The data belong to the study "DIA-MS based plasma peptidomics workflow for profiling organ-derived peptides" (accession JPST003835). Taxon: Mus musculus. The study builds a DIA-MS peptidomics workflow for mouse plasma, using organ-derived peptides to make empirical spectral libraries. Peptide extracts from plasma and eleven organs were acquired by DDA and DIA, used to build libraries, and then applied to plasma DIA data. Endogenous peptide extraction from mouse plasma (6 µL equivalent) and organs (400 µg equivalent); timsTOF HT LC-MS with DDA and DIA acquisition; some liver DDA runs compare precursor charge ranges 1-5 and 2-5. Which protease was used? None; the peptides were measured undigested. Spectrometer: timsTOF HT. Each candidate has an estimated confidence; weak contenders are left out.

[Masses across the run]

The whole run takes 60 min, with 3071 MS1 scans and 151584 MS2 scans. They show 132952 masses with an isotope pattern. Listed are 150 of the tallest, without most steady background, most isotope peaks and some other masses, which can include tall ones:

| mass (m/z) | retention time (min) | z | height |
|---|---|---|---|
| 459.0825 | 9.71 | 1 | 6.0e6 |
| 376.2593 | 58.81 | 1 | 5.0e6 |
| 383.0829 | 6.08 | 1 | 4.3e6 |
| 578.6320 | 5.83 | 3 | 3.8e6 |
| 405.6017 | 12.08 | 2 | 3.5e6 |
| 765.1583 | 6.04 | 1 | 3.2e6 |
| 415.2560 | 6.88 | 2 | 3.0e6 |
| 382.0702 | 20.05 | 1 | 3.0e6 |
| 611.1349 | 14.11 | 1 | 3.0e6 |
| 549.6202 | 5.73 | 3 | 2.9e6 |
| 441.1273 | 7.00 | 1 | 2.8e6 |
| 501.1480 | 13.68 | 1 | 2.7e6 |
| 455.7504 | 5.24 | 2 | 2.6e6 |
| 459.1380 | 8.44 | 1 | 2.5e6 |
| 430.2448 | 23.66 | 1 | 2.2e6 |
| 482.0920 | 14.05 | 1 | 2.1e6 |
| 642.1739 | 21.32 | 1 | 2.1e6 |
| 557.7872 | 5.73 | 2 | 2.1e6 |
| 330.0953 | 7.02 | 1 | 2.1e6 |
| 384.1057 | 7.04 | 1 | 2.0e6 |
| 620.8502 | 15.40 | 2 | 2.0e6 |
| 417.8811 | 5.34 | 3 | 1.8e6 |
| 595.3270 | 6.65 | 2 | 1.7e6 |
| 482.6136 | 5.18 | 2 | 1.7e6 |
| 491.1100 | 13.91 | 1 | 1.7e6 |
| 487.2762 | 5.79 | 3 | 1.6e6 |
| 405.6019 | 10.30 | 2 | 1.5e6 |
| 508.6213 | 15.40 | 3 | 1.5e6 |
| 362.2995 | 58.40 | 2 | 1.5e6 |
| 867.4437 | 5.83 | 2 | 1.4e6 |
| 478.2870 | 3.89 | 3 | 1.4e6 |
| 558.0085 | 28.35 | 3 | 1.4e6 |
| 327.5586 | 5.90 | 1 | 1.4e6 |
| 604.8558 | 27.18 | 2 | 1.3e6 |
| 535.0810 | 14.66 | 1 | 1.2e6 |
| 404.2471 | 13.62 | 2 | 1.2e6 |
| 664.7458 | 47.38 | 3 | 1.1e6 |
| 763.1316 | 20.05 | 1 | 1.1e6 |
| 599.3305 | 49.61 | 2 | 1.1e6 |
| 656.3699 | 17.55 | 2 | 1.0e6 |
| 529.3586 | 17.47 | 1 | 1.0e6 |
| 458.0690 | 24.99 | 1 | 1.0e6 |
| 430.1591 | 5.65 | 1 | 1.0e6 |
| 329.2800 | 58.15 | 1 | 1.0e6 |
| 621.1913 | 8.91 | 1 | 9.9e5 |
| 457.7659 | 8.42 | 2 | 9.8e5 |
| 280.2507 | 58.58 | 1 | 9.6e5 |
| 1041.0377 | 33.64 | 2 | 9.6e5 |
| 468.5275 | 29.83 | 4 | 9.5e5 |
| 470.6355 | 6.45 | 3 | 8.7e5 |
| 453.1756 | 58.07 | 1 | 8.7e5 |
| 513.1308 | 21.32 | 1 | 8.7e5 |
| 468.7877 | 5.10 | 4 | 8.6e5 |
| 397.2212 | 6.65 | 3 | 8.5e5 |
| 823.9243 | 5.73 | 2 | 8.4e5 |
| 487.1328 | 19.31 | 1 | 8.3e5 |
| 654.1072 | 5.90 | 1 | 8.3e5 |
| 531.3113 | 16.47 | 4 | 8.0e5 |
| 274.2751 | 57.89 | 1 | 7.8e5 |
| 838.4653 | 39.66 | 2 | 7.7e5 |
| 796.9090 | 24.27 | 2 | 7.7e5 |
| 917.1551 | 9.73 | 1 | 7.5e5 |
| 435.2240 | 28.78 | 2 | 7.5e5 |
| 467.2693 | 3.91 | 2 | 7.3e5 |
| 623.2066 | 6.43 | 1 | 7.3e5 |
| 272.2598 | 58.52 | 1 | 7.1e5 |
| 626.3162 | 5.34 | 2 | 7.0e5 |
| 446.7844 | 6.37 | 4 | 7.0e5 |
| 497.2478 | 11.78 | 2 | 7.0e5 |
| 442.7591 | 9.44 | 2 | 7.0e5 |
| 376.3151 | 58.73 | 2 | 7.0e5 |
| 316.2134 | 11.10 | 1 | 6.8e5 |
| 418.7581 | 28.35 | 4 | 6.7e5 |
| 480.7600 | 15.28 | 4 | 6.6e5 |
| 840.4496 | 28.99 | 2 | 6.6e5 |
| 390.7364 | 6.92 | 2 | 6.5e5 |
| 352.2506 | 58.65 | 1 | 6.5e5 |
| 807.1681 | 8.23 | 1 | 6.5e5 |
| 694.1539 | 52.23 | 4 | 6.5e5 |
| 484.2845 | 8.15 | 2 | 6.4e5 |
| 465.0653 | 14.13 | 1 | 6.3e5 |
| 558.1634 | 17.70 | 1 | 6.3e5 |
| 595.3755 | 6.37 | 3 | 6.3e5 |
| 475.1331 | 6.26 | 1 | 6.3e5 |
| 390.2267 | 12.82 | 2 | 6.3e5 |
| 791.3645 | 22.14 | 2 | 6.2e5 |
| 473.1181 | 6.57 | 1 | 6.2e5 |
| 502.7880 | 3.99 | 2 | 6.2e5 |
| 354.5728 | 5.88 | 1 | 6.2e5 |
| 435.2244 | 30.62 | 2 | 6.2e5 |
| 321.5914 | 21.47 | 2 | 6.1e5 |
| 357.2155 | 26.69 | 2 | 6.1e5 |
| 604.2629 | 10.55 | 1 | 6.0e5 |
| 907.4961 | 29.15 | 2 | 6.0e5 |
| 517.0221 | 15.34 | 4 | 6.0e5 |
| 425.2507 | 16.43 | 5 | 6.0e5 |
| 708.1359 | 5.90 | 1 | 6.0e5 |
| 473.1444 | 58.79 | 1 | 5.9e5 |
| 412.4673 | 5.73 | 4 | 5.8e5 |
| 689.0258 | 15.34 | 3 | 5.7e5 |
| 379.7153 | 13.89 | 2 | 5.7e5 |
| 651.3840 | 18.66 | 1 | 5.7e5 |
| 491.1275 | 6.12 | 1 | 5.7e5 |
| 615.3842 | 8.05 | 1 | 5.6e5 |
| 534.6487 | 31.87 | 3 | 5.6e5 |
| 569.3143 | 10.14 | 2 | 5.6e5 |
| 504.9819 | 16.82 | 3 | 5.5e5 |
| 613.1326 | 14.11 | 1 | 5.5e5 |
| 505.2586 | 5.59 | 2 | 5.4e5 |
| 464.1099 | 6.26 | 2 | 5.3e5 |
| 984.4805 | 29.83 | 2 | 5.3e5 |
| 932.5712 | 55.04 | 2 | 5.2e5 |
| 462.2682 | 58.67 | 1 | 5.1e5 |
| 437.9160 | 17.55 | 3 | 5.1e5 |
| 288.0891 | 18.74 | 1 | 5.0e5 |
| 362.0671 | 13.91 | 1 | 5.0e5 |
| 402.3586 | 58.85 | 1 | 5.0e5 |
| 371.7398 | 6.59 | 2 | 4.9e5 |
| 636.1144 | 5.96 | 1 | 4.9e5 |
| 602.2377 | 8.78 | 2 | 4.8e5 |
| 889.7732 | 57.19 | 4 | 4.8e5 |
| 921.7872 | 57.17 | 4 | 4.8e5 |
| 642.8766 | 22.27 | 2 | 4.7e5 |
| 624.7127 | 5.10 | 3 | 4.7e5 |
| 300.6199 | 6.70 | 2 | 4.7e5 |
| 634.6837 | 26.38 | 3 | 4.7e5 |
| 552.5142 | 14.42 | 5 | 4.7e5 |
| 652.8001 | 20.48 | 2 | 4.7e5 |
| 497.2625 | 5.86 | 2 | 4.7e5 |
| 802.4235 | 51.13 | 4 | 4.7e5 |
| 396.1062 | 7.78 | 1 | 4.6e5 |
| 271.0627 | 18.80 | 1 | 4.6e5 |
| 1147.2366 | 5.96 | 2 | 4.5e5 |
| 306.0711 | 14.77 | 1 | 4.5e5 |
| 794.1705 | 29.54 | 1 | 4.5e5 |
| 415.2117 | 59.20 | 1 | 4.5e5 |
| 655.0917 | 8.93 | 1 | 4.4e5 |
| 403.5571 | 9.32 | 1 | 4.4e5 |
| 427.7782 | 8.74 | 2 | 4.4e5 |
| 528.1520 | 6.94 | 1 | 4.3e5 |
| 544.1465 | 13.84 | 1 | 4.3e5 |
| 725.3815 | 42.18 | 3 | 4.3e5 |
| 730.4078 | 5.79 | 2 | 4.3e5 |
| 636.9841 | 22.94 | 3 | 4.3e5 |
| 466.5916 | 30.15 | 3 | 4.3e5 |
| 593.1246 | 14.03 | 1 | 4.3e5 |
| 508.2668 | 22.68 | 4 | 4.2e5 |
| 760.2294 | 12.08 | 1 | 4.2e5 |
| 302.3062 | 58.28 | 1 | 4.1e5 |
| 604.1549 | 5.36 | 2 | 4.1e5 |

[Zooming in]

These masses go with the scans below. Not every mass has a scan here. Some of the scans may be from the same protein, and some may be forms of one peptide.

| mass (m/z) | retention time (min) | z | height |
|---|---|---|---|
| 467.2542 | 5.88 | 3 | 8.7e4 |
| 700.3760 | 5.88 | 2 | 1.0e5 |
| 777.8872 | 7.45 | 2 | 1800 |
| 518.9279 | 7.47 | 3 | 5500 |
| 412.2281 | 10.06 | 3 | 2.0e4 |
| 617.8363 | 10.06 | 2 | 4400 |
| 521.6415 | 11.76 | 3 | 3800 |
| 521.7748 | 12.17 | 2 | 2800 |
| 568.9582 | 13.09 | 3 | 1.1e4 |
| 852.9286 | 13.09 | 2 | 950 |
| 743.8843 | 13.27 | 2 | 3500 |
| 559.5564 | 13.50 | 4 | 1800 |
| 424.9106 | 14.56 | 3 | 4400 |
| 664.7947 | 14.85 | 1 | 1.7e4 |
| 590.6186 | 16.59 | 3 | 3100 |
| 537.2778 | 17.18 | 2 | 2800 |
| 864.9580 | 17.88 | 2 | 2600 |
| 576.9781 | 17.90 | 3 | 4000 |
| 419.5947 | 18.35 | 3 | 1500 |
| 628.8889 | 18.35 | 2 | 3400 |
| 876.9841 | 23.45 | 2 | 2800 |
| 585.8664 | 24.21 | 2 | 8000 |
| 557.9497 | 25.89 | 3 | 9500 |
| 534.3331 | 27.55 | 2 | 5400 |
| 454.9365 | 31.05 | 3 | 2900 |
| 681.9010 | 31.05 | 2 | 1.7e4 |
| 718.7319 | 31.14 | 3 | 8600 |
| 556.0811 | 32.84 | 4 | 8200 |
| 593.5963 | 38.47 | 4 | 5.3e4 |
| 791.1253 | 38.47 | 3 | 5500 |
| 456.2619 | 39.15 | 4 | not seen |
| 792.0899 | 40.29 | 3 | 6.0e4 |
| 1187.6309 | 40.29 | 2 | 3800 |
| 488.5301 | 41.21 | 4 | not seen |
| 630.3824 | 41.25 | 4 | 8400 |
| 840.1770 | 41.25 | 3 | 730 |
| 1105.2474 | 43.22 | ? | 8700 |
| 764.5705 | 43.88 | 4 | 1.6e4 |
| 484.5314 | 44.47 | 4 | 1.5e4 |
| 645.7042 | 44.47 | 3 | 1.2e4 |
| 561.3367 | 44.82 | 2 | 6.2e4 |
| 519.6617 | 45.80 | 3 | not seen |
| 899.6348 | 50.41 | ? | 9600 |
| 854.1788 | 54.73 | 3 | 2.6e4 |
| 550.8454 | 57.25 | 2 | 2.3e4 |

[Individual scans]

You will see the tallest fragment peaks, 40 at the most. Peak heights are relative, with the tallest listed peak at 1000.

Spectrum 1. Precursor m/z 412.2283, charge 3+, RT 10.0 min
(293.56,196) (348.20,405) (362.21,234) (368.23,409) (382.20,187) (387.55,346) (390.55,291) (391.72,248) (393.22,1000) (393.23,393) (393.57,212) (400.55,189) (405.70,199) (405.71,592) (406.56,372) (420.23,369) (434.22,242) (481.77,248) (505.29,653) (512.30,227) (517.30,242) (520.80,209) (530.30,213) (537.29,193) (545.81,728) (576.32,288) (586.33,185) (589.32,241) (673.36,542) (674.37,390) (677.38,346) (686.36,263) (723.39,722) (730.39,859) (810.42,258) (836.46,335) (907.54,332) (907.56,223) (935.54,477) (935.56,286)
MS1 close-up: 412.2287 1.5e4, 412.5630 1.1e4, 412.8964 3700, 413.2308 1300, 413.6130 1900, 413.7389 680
Peak identities: 368.23 is y3 +LVH | 505.29 is y4 +H | 576.32 is y5 +A | 677.38 is y6 +T | 517.30 is y9^2 +SRI | 545.81 is y10^2 +G | 589.32 is y11^2 +S | 393.22 is y11^3 | 730.39 is b8 | 434.22 is b9^2 +H | 537.29 is y10-17^2 | 481.77 is b10-18^2
Putative peptide: GSGSRITAHLVH, very strong
Protein: 3-ketoacyl-CoA thiolase, mitochondrial (Acaa2, Q8BWT1)

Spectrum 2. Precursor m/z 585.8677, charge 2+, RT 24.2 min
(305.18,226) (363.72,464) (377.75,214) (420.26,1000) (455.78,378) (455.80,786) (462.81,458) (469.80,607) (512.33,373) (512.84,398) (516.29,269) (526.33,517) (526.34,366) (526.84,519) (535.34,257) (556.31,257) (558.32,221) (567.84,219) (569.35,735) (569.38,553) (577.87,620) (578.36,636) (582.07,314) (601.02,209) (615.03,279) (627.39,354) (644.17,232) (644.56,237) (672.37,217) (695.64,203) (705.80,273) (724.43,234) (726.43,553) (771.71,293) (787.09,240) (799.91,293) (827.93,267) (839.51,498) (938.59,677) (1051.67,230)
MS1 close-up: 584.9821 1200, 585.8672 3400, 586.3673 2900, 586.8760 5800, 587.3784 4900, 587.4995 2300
Peak identities: 726.43 is b7 | 363.72 is b7^2 | 839.51 is b8 +I | 420.26 is b8^2 | 938.59 is b9 +V | 469.80 is b9^2 | 1051.67 is b10 +I | 526.33 is b10^2
Putative peptide: KKNQVGAIVIT, weak; GRLDGKVIVLT, very weak

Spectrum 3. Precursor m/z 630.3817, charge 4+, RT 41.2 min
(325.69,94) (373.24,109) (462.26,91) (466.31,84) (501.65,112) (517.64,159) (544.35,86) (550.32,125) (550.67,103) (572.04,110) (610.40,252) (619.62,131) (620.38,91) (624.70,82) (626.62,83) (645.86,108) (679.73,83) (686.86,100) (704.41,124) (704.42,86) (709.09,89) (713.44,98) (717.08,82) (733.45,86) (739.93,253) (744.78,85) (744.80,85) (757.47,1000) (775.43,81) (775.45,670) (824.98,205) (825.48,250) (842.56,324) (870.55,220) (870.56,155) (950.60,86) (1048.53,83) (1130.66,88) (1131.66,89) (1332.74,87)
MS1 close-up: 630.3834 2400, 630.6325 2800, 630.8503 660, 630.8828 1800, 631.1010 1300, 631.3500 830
Peak identities: 325.69 is y6^2 | 704.41 is y13^2 | 739.93 is y14^2 +A | 775.45 is y15^2 +A | 824.98 is y16^2 +V | 550.32 is y16^3 | 610.40 is b6 | 757.47 is b7 +F | 870.56 is b8 +I | 842.56 is a8 | 825.48 is y16^2 M+1
Putative peptide: ALLRGVFIVAAKRTPFGAYGGLLK, strong
Protein: 3-ketoacyl-CoA thiolase, mitochondrial (Acaa2, Q8BWT1)

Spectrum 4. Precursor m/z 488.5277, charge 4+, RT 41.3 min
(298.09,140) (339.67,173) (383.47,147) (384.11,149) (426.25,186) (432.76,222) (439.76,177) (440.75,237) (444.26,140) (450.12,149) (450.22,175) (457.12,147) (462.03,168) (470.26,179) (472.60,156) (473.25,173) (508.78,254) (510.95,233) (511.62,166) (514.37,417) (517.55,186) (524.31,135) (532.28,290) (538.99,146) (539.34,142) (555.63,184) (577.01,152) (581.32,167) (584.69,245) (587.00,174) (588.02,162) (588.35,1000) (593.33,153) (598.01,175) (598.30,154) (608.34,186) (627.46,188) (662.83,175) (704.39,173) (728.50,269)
Peak identities: 514.37 is y4 | 627.46 is y5 +L | 728.50 is y6 +T | 588.02 is y15^3 | 662.83 is b11^2
Putative peptide: (ac)-M(ox)EALRRAHEATLRLLL, strong
Protein: Uncharacterized protein C15orf61 homolog (Q0VG49)

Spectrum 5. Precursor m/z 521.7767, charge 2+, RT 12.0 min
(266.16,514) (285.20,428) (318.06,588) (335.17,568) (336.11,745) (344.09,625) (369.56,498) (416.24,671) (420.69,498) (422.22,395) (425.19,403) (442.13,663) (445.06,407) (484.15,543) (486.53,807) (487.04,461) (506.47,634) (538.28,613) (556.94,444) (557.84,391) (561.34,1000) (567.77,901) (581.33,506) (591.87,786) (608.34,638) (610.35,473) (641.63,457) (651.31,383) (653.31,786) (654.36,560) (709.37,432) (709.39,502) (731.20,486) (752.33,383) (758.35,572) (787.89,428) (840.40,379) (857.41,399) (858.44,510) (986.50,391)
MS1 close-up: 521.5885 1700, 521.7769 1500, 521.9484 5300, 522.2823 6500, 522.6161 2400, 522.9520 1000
Peak identities: 758.35 is y7 | 857.41 is y8 +V | 285.20 is b3 +GKV | 608.34 is b6 +PPE | 709.39 is b7 +T
Putative peptide: GKVPPETIDS, strong
Protein: 3-ketoacyl-CoA thiolase, mitochondrial (Acaa2, Q8BWT1)

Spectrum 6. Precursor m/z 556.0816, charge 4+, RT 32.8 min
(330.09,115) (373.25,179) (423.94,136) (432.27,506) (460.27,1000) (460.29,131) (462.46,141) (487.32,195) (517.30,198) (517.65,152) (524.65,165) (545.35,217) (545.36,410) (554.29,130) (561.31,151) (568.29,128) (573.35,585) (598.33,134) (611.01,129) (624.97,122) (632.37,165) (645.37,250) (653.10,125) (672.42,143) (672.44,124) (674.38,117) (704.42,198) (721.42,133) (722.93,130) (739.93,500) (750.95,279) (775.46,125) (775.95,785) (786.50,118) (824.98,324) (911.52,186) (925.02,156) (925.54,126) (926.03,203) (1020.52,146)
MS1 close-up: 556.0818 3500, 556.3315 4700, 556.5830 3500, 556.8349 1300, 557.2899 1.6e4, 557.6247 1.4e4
Against scan 3, the neutral mass is about 297.20 Da lighter. The peaks in common include that scan's y13^2, y14^2, y15^2 and y16^2. Shifted by that mass: scan 3's b7 to 460.27 (b4 here), b8 to 573.35 (b5 here).
Peak identities: 487.32 is y5 | 721.42 is y7 +AY | 704.42 is y13^2 | 739.93 is y14^2 +A | 775.46 is y15^2 +A | 517.30 is y15^3 | 824.98 is y16^2 +V | 460.27 is b4 | 573.35 is b5 +I | 672.42 is b6 +V | 750.95 is b14^2 | 524.65 is b15^3 +A | 925.02 is b18^2 +YGG | 925.54 is b9-17 | 432.27 is a4
Putative peptide: RGVFIVAAKRTPFGAYGGLLK, strong
Protein: 3-ketoacyl-CoA thiolase, mitochondrial (Acaa2, Q8BWT1)

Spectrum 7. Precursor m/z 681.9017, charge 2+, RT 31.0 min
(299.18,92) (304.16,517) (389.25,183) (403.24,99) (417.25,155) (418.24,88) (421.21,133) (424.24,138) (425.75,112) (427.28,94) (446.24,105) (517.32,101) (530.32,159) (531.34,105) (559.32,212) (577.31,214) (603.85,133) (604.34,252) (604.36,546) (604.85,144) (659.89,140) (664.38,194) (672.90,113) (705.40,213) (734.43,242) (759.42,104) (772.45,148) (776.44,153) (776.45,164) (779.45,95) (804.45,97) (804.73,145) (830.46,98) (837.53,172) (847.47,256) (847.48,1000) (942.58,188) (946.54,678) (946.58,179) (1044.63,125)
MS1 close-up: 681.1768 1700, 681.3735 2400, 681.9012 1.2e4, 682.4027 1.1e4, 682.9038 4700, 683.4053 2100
Peak identities: 421.21 is y4 | 577.31 is y5 +R | 705.40 is y6 +K | 776.44 is y7 +A | 847.48 is y8 +A | 424.24 is y8^2 | 946.54 is y9 +V | 530.32 is y10^2 +I | 603.85 is y11^2 +F | 304.16 is b3 +GVF | 417.25 is b4 +I | 942.58 is b9 | 759.42 is y7-17 | 830.46 is y8-17 | 389.25 is a4 | 672.90 is prec-18^2 | 427.28 is AAKR internal
Putative peptide: GVFIVAAKRTPFG, very strong
Protein: 3-ketoacyl-CoA thiolase, mitochondrial (Acaa2, Q8BWT1)

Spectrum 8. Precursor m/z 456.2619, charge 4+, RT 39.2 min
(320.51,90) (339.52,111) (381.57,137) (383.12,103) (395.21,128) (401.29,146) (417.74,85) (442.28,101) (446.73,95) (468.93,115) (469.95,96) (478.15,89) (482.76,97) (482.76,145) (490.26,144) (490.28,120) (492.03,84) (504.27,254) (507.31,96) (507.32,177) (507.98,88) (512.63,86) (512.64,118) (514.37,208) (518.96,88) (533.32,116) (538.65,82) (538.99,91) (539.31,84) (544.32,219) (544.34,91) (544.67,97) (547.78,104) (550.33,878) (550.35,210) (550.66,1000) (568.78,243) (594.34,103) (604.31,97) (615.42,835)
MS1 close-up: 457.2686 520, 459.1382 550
Peak identities: 401.29 is y3 +RLL | 514.37 is y4 +L | 615.42 is y5 +T | 507.31 is y13^3 | 550.33 is y14^3 +E | 504.27 is b8^2 | 568.78 is b9^2 +E | 604.31 is b10^2 +A | 442.28 is ATLR internal | 550.66 is y14^3 M+1
Putative peptide: (ac)-MEALRRAHEATLRLL, very strong
Protein: Uncharacterized protein C15orf61 homolog (Q0VG49)

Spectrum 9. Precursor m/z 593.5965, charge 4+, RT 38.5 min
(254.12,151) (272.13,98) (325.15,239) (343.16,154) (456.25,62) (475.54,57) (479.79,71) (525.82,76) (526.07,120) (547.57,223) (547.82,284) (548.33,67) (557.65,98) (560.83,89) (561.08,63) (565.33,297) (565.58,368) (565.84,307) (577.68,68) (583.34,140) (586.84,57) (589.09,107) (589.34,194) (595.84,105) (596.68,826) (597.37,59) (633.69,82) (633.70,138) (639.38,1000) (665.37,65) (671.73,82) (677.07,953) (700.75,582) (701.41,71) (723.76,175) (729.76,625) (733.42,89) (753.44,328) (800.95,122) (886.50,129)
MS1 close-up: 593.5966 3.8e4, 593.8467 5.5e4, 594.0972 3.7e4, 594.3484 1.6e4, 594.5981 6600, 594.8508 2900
Peak identities: 595.84 is y11^2 | 577.68 is y16^3 | 596.68 is y17^3 +G | 639.38 is y18^3 +K | 677.07 is y19^3 +I | 700.75 is y20^3 +A | 525.82 is y20^4 | 729.76 is y21^3 +S | 547.57 is y21^4 | 753.44 is y22^3 +A | 565.33 is y22^4 | 272.13 is b3 +(ac)-AAS | 343.16 is b4 +A | 456.25 is b5 +I | 665.37 is y12-17^2 | 800.95 is y15-17^2 | 254.12 is b3-18 | 325.15 is b4-18 | 589.09 is prec-18^4 | 589.34 is prec-17^4 | 526.07 is y20^4 M+1 | 547.82 is y21^4 M+1 | 565.58 is y22^4 M+1 | 565.84 is y22^4 M+2
Putative peptide: (ac)-AASAIKGLSALRSSTGRPIAFVR, strong
Protein: SRA stem-loop-interacting RNA-binding protein, mitochondrial (Slirp, Q9D8T7)

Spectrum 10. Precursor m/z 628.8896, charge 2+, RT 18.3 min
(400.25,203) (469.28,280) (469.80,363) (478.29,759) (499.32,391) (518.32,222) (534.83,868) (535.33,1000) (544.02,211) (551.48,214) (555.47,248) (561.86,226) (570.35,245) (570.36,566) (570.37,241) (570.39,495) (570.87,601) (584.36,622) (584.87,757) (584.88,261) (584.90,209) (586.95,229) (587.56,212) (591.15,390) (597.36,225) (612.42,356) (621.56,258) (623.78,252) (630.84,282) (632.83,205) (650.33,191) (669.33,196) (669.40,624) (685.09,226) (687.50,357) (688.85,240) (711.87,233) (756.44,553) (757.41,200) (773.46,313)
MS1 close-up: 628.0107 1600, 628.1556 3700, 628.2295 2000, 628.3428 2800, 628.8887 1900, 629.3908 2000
Peak identities: 469.28 is b4 | 669.40 is b6 +SI | 756.44 is b7 +S | 478.29 is b9^2 +KA | 534.83 is b10^2 +L | 584.36 is b11^2 +V | 570.36 is y6-18 | 584.87 is y11-17^2 | 400.25 is ISKA internal | 535.33 is b10^2 M+1
Putative peptide: AIRQSISKALVA, very strong
Protein: Small ribosomal subunit protein uS9 (Rps16, P14131)

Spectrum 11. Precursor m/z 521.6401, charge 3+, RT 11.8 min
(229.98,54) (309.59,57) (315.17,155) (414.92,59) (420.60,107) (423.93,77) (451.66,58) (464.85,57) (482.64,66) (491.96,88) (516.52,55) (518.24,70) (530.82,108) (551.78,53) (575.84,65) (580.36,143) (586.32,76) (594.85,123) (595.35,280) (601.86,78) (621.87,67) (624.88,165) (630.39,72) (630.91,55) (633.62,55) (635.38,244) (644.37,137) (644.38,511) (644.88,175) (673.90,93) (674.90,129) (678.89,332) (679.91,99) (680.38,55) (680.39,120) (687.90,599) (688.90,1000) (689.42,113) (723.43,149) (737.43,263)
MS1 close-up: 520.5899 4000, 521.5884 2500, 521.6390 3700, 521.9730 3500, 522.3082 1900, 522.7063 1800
Peak identities: 624.88 is y12^2 | 688.90 is y13^2 +Q | 315.17 is b3 +SVQ | 601.86 is b11^2 | 687.90 is b13^2 +TA | 737.43 is b14^2 +V | 644.37 is y7-17 | 679.91 is y13-18^2 | 680.39 is y13-17^2 | 678.89 is b13-18^2
Putative peptide: SVQVFGRKKTATAVA, strong
Protein: Small ribosomal subunit protein uS9 (Rps16, P14131)

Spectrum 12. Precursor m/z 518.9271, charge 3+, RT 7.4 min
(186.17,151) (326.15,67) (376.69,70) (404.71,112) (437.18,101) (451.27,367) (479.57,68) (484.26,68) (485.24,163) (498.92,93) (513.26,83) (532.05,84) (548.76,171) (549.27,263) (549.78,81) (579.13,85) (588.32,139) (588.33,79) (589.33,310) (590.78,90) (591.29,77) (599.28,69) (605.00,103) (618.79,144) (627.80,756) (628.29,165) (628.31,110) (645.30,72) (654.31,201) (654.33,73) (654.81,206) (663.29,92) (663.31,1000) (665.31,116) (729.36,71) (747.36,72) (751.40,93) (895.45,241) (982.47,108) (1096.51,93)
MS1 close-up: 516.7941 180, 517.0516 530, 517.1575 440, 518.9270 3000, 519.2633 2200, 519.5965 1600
Peak identities: 451.27 is y3 +YLR | 588.32 is y4 +H | 751.40 is y5 +Y | 404.71 is y6^2 +G | 895.45 is y7 +S | 982.47 is y8 +S | 1096.51 is y10 +GG | 548.76 is y10^2 | 599.28 is y11^2 +T | 627.80 is y12^2 +G | 663.31 is y13^2 +A | 485.24 is y14^3 +K | 747.36 is b9 | 590.78 is y11-17^2 | 618.79 is y12-18^2 | 654.31 is y13-18^2 | 654.81 is y13-17^2 | 729.36 is b9-18
Putative peptide: TKAGTGGSSGYHYLR, very strong
Protein: Tryptophan 2,3-dioxygenase (Tdo2, P48776)

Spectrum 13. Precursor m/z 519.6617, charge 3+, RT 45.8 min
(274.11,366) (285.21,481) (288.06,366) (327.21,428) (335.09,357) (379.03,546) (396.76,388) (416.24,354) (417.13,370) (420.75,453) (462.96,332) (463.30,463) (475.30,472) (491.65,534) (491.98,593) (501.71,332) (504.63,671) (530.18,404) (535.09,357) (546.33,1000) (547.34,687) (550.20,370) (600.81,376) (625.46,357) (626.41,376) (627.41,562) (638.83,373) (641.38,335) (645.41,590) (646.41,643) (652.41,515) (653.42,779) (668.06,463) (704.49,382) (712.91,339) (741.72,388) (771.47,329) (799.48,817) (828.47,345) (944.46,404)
Peak identities: 475.30 is y4 | 546.33 is y5 +A | 645.41 is y6 +V | 652.41 is b6 | 799.48 is b7 +F
Putative peptide: (ac)-ALLRGVFIVAAKRT, strong
Protein: 3-ketoacyl-CoA thiolase, mitochondrial (Acaa2, Q8BWT1)

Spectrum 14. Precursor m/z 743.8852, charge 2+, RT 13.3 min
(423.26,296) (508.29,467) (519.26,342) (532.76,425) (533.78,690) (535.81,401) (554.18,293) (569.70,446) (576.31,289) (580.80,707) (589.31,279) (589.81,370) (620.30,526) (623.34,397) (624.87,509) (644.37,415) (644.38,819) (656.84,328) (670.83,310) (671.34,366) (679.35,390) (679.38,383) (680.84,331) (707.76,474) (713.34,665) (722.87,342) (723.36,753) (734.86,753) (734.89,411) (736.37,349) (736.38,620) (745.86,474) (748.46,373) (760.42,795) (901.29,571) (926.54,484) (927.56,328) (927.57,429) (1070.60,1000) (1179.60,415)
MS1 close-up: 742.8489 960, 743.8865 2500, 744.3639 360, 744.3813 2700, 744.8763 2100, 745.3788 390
Peak identities: 423.26 is y3 +LYK | 926.54 is y7 | 1070.60 is y9 +GS | 535.81 is y9^2 | 532.76 is b10^2 | 589.31 is b11^2 +L | 670.83 is b12^2 +Y | 580.80 is b11-17^2 | 734.89 is prec-18^2 | 671.34 is b12^2 M+1
Putative peptide: (ac)-AESSGSPHRLLYK, strong
Protein: RPA-interacting protein (Rpain, Q9CWY9)

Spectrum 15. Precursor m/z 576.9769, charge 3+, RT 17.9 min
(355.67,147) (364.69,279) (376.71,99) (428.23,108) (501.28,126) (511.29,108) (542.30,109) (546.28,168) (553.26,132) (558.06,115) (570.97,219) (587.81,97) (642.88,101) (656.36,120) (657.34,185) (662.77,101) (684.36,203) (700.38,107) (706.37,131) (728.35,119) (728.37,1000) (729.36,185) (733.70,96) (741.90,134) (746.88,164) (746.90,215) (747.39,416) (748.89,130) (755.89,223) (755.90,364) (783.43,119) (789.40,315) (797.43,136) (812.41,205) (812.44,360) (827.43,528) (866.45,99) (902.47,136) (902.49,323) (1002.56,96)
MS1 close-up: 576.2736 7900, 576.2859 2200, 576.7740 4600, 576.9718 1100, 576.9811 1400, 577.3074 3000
Peak identities: 546.28 is y5 | 789.40 is y7 +DK | 902.49 is y8 +L | 501.28 is y9^2 +V | 428.23 is b4 | 657.34 is b6 +TQ | 728.37 is b7 +A | 364.69 is b7^2 | 827.43 is b8 +V | 755.90 is b14^2 | 812.44 is b15^2 +L | 656.36 is y6-18 | 746.90 is b14-18^2 | 747.39 is b14-17^2 | 700.38 is a7 | 570.97 is prec-18^3
Putative peptide: AREATQAVLDKPETLS, very strong
Protein: Very long-chain specific acyl-CoA dehydrogenase, mitochondrial (Acadvl, P50544)

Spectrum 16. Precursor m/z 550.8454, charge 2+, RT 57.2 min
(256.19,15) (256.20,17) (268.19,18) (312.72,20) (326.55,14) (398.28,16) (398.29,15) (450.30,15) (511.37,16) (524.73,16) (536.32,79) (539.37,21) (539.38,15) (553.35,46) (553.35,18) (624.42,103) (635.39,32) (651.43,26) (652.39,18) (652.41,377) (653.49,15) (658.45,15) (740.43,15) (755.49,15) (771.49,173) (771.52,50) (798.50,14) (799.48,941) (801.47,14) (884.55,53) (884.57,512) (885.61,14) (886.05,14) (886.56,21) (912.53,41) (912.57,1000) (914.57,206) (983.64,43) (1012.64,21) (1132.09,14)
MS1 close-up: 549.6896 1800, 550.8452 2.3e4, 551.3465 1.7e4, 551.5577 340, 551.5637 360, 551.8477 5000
Peak identities: 553.35 is b5 | 652.41 is b6 +V | 799.48 is b7 +F | 912.57 is b8 +I | 536.32 is b5-17 | 635.39 is b6-17 | 624.42 is a6 | 771.49 is a7 | 884.57 is a8
Putative peptide: (ac)-ALLRGVFIVA, strong
Protein: 3-ketoacyl-CoA thiolase, mitochondrial (Acaa2, Q8BWT1)

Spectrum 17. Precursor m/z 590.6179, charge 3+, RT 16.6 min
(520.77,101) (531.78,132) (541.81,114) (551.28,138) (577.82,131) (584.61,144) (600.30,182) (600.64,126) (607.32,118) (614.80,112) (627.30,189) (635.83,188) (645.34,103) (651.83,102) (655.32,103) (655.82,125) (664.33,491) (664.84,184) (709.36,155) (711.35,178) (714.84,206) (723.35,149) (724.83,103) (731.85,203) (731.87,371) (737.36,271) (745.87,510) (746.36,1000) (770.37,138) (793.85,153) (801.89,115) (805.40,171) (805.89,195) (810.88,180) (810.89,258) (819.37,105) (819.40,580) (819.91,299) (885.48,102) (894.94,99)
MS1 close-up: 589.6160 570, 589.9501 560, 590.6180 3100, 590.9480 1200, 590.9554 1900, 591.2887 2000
Peak identities: 885.48 is b7 | 600.30 is b10^2 +ANE | 635.83 is b11^2 +A | 664.33 is b12^2 +G | 745.87 is b13^2 +Y | 819.40 is b14^2 +F | 627.30 is b11-17^2 | 655.32 is b12-18^2 | 655.82 is b12-17^2 | 737.36 is b13-17^2 | 810.88 is b14-17^2 | 584.61 is prec-18^3
Putative peptide: SQQRWKAANEAGYFN, strong
Protein: 3-ketoacyl-CoA thiolase, mitochondrial (Acaa2, Q8BWT1)

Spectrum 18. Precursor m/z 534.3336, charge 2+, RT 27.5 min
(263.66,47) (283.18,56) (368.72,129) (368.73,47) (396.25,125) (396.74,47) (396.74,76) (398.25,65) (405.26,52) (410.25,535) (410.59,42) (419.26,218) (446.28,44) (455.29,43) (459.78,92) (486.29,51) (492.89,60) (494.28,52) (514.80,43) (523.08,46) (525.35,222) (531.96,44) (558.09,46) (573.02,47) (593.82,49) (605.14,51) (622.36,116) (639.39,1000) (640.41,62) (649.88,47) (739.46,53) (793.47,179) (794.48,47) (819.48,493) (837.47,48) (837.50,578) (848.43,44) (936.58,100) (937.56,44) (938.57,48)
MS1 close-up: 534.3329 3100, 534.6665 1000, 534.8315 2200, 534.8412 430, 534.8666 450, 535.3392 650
Peak identities: 525.35 is b5 | 639.39 is b6 +N | 368.72 is b7^2 +P | 837.50 is b8 +T | 419.26 is b8^2 | 936.58 is b9 +V | 937.56 is y9-17 | 622.36 is b6-17 | 819.48 is b8-18 | 410.25 is b8-18^2 | 459.78 is b9-18^2 | 938.57 is y9-17 M+1
Putative peptide: LGRVVNPTVL, very strong
Protein: Protein Z-dependent protease inhibitor (Serpina10, Q8R121)

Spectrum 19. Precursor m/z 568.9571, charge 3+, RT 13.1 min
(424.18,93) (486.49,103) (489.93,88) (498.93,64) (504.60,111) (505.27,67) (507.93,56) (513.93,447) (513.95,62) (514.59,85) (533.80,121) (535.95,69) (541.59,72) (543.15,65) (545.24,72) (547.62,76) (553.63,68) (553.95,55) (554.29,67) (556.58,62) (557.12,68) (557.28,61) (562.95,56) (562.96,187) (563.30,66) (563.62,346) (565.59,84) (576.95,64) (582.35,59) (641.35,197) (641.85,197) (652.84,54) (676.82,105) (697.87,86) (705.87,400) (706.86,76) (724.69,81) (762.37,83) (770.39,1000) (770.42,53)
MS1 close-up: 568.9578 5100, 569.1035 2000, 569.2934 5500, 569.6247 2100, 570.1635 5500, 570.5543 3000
Peak identities: 424.18 is y3 +EEF | 676.82 is y11^2 | 641.35 is b11^2 | 705.87 is b12^2 +E | 770.39 is b13^2 +E | 562.96 is prec-18^3 | 641.85 is b11^2 M+1
Putative peptide: (pyro)-QLKQTRSKQAEEEF, strong
Protein: Threonine--tRNA ligase 1, cytoplasmic (Tars1, Q9D0R2)

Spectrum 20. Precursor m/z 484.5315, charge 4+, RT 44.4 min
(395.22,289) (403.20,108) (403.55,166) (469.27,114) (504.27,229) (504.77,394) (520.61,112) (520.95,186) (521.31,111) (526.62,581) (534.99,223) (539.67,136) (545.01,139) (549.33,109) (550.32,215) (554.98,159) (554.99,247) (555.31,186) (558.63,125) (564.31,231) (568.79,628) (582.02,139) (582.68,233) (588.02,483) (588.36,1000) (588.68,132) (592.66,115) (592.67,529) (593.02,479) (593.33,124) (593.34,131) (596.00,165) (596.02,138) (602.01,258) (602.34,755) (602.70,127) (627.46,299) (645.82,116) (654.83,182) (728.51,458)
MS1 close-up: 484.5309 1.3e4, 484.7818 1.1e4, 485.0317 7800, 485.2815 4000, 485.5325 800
Relative to scan 4, the neutral mass is about 15.98 Da lighter. The peaks in common include scan 4's y5, y6 and y15^3. Shifted by that mass, divided by the ion's charge: scan 4's b11^2 to 654.83.
Peak identities: 627.46 is y5 | 728.51 is y6 +T | 545.01 is y14^3 | 588.02 is y15^3 +E | 504.27 is b8^2 | 568.79 is b9^2 +E | 403.20 is b10^3 +A | 654.83 is b11^2 +T | 526.62 is b13^3 +LR | 564.31 is b14^3 +L | 602.01 is b15^3 +L | 645.82 is b11-18^2 | 588.36 is y15^3 M+1
Putative peptide: (ac)-MEALRRAHEATLRLLL, very strong
Protein: Uncharacterized protein C15orf61 homolog (Q0VG49)

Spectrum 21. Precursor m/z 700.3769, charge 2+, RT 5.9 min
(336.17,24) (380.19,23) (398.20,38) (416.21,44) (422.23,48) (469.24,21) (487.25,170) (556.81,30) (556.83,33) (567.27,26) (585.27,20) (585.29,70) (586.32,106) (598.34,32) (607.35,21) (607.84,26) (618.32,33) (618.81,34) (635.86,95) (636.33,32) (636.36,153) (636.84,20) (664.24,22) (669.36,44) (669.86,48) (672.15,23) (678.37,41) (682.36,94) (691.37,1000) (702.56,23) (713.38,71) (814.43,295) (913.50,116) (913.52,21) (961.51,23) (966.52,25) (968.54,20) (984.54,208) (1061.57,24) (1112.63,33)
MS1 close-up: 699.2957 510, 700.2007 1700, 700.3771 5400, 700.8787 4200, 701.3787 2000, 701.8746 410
Peak identities: 422.23 is y4 | 585.29 is y5 +Y | 713.38 is y6 +K | 814.43 is y7 +T | 913.50 is y8 +V | 984.54 is y9 +A | 1112.63 is y10 +K | 556.81 is y10^2 | 607.35 is y11^2 +T | 635.86 is y12^2 +G | 416.21 is b4 | 487.25 is b5 +A | 586.32 is b6 +V | 966.52 is y9-18 | 598.34 is y11-18^2 | 398.20 is b4-18 | 469.24 is b5-18 | 669.36 is b7-18 | 961.51 is b9-17 | 1061.57 is b10-18 | 618.32 is b12-18^2 | 618.81 is b12-17^2 | 691.37 is prec-18^2
Putative peptide: EGTKAVTKYTSSK, very strong
Protein: Histone H2B type 1-C/E/G (H2bc4, Q6ZWY9) (or a close relative)

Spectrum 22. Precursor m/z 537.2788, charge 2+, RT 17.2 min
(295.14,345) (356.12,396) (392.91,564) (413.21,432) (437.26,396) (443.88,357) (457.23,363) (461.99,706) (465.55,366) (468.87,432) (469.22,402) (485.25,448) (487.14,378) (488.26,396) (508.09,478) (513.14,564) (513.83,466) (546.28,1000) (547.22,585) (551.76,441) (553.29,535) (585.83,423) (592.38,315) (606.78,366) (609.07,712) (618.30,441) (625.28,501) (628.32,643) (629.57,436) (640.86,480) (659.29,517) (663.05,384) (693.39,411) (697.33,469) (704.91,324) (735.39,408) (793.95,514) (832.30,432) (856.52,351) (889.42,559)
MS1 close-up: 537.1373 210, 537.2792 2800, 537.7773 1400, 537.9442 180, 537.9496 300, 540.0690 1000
Peak identities: 546.28 is y5 | 889.42 is y8 +DLD
Putative peptide: ALDLDPSKTN, weak
Protein: 3-ketoacyl-CoA thiolase, mitochondrial (Acaa2, Q8BWT1), if the peptide is right

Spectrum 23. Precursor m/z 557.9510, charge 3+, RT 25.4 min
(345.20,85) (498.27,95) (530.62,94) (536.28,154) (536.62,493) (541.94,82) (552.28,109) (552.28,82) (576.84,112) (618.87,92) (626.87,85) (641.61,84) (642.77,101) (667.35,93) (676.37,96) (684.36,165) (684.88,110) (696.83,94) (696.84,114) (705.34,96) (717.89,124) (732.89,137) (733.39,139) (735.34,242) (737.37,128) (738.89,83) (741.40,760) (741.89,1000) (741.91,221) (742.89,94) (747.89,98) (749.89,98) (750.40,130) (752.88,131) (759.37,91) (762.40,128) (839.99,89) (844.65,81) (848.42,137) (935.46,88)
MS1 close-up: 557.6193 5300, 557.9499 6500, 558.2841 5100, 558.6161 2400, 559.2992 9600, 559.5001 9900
Peak identities: 737.37 is y7 | 735.34 is b7 | 848.42 is b8 +I | 935.46 is b9 +S | 705.34 is b14^2 | 696.83 is b14-17^2 | 752.88 is b15-18^2 | 552.28 is prec-17^3
Putative peptide: QVHPDTGISSKAMGIM, strong
Protein: Histone H2B type 1-C/E/G (H2bc4, Q6ZWY9) (or a close relative)

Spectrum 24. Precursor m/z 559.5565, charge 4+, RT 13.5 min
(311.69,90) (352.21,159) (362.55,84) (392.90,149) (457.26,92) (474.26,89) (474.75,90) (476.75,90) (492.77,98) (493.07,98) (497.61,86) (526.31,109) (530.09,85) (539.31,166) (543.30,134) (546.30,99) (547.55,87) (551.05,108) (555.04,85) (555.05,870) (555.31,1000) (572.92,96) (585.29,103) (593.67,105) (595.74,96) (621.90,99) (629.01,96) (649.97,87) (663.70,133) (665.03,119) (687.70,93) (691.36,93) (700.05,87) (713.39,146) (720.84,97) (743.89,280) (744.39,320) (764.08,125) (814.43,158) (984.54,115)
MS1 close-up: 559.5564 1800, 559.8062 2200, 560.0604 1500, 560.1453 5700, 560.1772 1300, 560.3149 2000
Against scan 21, the neutral mass is about 835.46 Da heavier. Shared peaks include that scan's y5, y6, y7 and y9.
Peak identities: 585.29 is y5 | 713.39 is y6 +K | 814.43 is y7 +T | 984.54 is y9 +AV | 492.77 is y9^2 | 743.89 is y14^2 | 665.03 is y19^3 | 691.36 is y13-18^2 | 474.75 is b9-17^2 | 555.05 is prec-18^4 | 555.31 is prec-17^4 | 744.39 is y14^2 M+1
Putative peptide: ELAKHAVSEGTKAVTKYTSSK, strong
Protein: Histone H2B type 1-C/E/G (H2bc4, Q6ZWY9) (or a close relative)

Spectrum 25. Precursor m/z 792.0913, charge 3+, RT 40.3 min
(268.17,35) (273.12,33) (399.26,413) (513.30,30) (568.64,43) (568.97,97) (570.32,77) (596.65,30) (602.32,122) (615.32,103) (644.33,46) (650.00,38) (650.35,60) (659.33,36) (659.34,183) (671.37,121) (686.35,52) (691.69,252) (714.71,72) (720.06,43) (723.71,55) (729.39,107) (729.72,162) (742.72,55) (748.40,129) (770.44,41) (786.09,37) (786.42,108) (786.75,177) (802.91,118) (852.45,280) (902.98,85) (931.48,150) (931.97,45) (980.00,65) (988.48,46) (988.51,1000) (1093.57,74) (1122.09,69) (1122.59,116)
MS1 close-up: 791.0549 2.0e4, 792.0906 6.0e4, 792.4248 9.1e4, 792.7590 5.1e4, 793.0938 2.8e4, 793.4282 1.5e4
Peak identities: 399.26 is y4 | 570.32 is y6 +GN | 671.37 is y7 +T | 770.44 is y8 +V | 802.91 is b15^2 | 852.45 is b16^2 +V | 902.98 is b17^2 +T | 931.48 is b18^2 +G | 988.51 is b19^2 +N | 1093.57 is b21^2 +PL | 1122.09 is b22^2 +G | 980.00 is b19-17^2 | 786.09 is prec-18^3 | 786.42 is prec-17^3 | 268.17 is PLG internal | 273.12 is TGN internal | 786.75 is prec-17^3 M+1 | 1122.59 is b22^2 M+1
Putative peptide: NFRSISKAMVENGGLVTGNPLGI, strong
Protein: Very long-chain specific acyl-CoA dehydrogenase, mitochondrial (Acadvl, P50544)

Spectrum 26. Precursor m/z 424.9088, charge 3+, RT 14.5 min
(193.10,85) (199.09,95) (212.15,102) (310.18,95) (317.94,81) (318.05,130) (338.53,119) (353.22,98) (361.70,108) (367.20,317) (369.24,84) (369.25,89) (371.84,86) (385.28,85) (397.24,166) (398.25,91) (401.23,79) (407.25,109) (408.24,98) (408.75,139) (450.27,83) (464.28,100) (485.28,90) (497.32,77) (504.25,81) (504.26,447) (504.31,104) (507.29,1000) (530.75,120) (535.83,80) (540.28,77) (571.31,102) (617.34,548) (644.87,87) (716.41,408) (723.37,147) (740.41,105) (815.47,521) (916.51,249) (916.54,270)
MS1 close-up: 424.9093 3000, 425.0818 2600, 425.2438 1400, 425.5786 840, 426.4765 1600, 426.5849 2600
Peak identities: 310.18 is y2 +YK | 367.20 is y3 +G | 504.26 is y4 +H | 617.34 is y5 +L | 716.41 is y6 +V | 815.47 is y7 +V | 408.24 is y7^2 | 916.54 is y8 +T | 507.29 is y9^2 +P | 338.53 is y9^3 | 540.28 is b5-17
Putative peptide: MKPTVVLHGYK, very strong
Protein: Cytochrome P450 2C70 (Cyp2c70, Q91W64)

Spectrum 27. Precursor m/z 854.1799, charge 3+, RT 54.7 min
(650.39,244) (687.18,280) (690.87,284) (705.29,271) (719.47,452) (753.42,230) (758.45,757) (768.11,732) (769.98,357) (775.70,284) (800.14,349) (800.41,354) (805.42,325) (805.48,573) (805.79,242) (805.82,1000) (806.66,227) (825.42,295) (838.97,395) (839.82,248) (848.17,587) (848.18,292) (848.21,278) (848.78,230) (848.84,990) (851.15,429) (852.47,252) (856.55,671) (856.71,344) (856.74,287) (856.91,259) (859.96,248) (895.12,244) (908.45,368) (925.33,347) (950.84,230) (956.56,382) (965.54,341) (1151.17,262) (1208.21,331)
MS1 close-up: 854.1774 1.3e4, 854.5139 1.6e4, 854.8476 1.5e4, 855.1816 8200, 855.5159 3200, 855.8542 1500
Peak identities: 650.39 is y6 | 719.47 is b13^2 | 769.98 is b14^2 +T | 1151.17 is b22^2 | 848.17 is prec-18^3
Putative peptide: (ac)-ALLRGVFIVAAKRTPFGAYGGLLK, weak
Protein: 3-ketoacyl-CoA thiolase, mitochondrial (Acaa2, Q8BWT1), if the peptide is right

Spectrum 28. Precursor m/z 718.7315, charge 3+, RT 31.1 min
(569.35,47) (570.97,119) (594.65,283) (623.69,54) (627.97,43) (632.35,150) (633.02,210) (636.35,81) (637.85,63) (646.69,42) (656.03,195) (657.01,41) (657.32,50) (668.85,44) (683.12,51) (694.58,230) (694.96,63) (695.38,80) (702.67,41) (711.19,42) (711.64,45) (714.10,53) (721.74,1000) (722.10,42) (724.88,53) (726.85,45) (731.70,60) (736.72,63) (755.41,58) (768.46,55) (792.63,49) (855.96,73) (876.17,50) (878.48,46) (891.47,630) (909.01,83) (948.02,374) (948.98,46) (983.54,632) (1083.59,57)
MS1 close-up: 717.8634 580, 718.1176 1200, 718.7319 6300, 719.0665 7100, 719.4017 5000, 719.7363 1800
Peak identities: 636.35 is y14^2 | 768.46 is b7 | 755.41 is b14^2 | 855.96 is b17^2 +SGG | 891.47 is b18^2 +A | 948.02 is b19^2 +I | 983.54 is b20^2 +A
Putative peptide: VQKALDLDPSKTNVSGGAIALG, strong
Protein: 3-ketoacyl-CoA thiolase, mitochondrial (Acaa2, Q8BWT1)

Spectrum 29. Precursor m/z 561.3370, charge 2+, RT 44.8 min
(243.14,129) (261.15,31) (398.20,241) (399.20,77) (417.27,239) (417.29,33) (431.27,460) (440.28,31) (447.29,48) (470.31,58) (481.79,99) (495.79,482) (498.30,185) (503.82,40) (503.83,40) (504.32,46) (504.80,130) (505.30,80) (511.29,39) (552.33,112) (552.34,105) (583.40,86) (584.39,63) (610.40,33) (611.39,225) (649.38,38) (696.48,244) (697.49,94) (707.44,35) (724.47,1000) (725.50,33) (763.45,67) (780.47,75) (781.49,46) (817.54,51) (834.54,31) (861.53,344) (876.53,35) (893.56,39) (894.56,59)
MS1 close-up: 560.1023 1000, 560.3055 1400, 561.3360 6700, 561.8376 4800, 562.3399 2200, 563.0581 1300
Peak identities: 261.15 is y2 +EL | 398.20 is y3 +H | 511.29 is y4 +L | 780.47 is y6 +RI | 893.56 is y7 +I | 447.29 is y7^2 | 503.82 is y8^2 +L | 498.30 is b4 | 611.39 is b5 +I | 724.47 is b6 +L | 861.53 is b7 +H | 431.27 is b7^2 | 495.79 is b8^2 +E | 243.14 is y2-18 | 763.45 is y6-17 | 876.53 is y7-17 | 707.44 is b6-17 | 470.31 is a4 | 583.40 is a5 | 696.48 is a6 | 552.33 is prec-18^2 | 504.32 is y8^2 M+1
Putative peptide: DLIRILHEL, very strong
Protein: Cysteine dioxygenase type 1 (Cdo1, P60334)

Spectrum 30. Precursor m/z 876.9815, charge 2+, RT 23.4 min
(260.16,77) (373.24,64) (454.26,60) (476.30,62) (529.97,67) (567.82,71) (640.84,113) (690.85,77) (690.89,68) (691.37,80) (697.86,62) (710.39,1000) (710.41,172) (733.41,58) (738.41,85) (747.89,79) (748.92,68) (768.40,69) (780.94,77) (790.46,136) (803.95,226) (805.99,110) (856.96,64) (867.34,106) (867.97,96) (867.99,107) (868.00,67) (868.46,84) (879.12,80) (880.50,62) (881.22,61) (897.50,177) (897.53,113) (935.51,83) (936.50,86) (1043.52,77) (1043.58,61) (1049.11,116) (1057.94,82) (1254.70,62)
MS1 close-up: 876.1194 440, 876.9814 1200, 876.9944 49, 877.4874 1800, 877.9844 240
Peak identities: 260.16 is y2 +LQ | 373.24 is y3 +L | 1043.58 is y9 | 710.39 is b6 | 935.51 is b8 +PQ | 803.95 is b14^2 | 738.41 is b13-18^2 | 867.97 is prec-18^2 | 868.46 is prec-17^2 | 936.50 is b8 M+1
Putative peptide: (ac)-AQQRALPQSKETLLQ, strong
Protein: Mediator of RNA polymerase II transcription subunit 22 (Med22, Q62276)

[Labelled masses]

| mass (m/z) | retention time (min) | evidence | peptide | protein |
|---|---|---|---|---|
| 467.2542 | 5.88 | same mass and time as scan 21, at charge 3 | EGTKAVTKYTSSK | H2bc4 (or a close relative) |
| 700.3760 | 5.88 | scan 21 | EGTKAVTKYTSSK | H2bc4 (or a close relative) |
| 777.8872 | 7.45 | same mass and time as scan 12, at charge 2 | TKAGTGGSSGYHYLR | Tdo2 |
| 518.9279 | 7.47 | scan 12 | TKAGTGGSSGYHYLR | Tdo2 |
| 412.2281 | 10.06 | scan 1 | GSGSRITAHLVH | Acaa2 |
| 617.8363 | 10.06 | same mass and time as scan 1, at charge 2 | GSGSRITAHLVH | Acaa2 |
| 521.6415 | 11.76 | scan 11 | SVQVFGRKKTATAVA | Rps16 |
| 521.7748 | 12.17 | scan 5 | GKVPPETIDS | Acaa2 |
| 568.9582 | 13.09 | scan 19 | (pyro)-QLKQTRSKQAEEEF | Tars1 |
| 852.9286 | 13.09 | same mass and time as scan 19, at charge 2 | (pyro)-QLKQTRSKQAEEEF | Tars1 |
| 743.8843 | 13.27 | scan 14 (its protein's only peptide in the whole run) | (ac)-AESSGSPHRLLYK | Rpain (rests on one peptide) |
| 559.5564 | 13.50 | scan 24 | ELAKHAVSEGTKAVTKYTSSK | H2bc4 (or a close relative) |
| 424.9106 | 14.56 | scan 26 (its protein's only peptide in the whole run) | MKPTVVLHGYK | Cyp2c70 (rests on one peptide) |
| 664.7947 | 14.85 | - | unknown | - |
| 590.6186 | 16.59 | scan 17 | SQQRWKAANEAGYFN | Acaa2 |
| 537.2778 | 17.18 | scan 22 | ALDLDPSKTN (only a guess) | Acaa2, if the peptide is right |
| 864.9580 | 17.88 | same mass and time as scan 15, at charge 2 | AREATQAVLDKPETLS | Acadvl |
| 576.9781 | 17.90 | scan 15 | AREATQAVLDKPETLS | Acadvl |
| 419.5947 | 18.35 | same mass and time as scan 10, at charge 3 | AIRQSISKALVA | Rps16 |
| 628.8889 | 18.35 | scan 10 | AIRQSISKALVA | Rps16 |
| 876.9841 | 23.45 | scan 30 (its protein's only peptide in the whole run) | (ac)-AQQRALPQSKETLLQ | Med22 (rests on one peptide) |
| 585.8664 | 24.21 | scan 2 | KKNQVGAIVIT (uncertain) | - |
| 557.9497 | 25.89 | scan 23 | QVHPDTGISSKAMGIM | H2bc4 (or a close relative) |
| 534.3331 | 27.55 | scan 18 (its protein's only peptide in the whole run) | LGRVVNPTVL | Serpina10 (rests on one peptide) |
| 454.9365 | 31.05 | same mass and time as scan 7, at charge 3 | GVFIVAAKRTPFG | Acaa2 |
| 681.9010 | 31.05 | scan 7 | GVFIVAAKRTPFG | Acaa2 |
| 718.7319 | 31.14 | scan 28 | VQKALDLDPSKTNVSGGAIALG | Acaa2 |
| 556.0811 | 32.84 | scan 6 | RGVFIVAAKRTPFGAYGGLLK | Acaa2 |
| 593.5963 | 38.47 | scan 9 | (ac)-AASAIKGLSALRSSTGRPIAFVR | Slirp |
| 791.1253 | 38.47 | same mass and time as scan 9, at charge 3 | (ac)-AASAIKGLSALRSSTGRPIAFVR | Slirp |
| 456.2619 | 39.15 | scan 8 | (ac)-MEALRRAHEATLRLL | Uncharacterized protein C15orf61 homolog (Q0VG49) |
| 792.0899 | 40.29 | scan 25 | NFRSISKAMVENGGLVTGNPLGI | Acadvl |
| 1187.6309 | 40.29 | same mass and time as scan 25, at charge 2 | NFRSISKAMVENGGLVTGNPLGI | Acadvl |
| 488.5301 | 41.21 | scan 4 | (ac)-M(ox)EALRRAHEATLRLLL | Uncharacterized protein C15orf61 homolog (Q0VG49) |
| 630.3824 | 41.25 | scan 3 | ALLRGVFIVAAKRTPFGAYGGLLK | Acaa2 |
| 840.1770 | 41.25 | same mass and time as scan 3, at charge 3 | ALLRGVFIVAAKRTPFGAYGGLLK | Acaa2 |
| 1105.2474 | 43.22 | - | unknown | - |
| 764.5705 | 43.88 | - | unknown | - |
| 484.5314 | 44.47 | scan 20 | (ac)-MEALRRAHEATLRLLL | Uncharacterized protein C15orf61 homolog (Q0VG49) |
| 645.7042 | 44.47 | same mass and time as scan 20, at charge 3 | (ac)-MEALRRAHEATLRLLL | Uncharacterized protein C15orf61 homolog (Q0VG49) |
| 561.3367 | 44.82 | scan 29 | DLIRILHEL | Cdo1 |
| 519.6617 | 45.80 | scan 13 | (ac)-ALLRGVFIVAAKRT | Acaa2 |
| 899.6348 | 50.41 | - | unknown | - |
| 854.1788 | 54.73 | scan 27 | (ac)-ALLRGVFIVAAKRTPFGAYGGLLK (uncertain) | Acaa2, if the peptide is right |
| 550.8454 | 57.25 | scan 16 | (ac)-ALLRGVFIVA | Acaa2 |

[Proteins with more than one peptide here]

- Scans 1, 3, 5, 6, 7, 13, 16, 17 and 28: 9 peptides of 3-ketoacyl-CoA thiolase, mitochondrial (Acaa2, Q8BWT1). These scans cover residues 2-25, 44-53, 186-200, 330-351 and 356-367 of its 397 residues. Scans 22 and 27 may belong here too.
- Scans 4, 8 and 20: 2 peptides of Uncharacterized protein C15orf61 homolog (Q0VG49). These scans cover residues 1-16 of its 157 residues.
- Scans 10 and 11: 2 peptides of Small ribosomal subunit protein uS9 (Rps16, P14131). These scans cover residues 9-23 and 83-94 of its 146 residues.
- Scans 15 and 25: 2 peptides of Very long-chain specific acyl-CoA dehydrogenase, mitochondrial (Acadvl, P50544). These scans cover residues 42-57 and 634-656 of its 656 residues.
- Scans 21, 23 and 24: 3 peptides of Histone H2B type 1-C/E/G (H2bc4, Q6ZWY9). These scans cover residues 48-63 and 106-126 of its 126 residues. Each could also come from a close relative.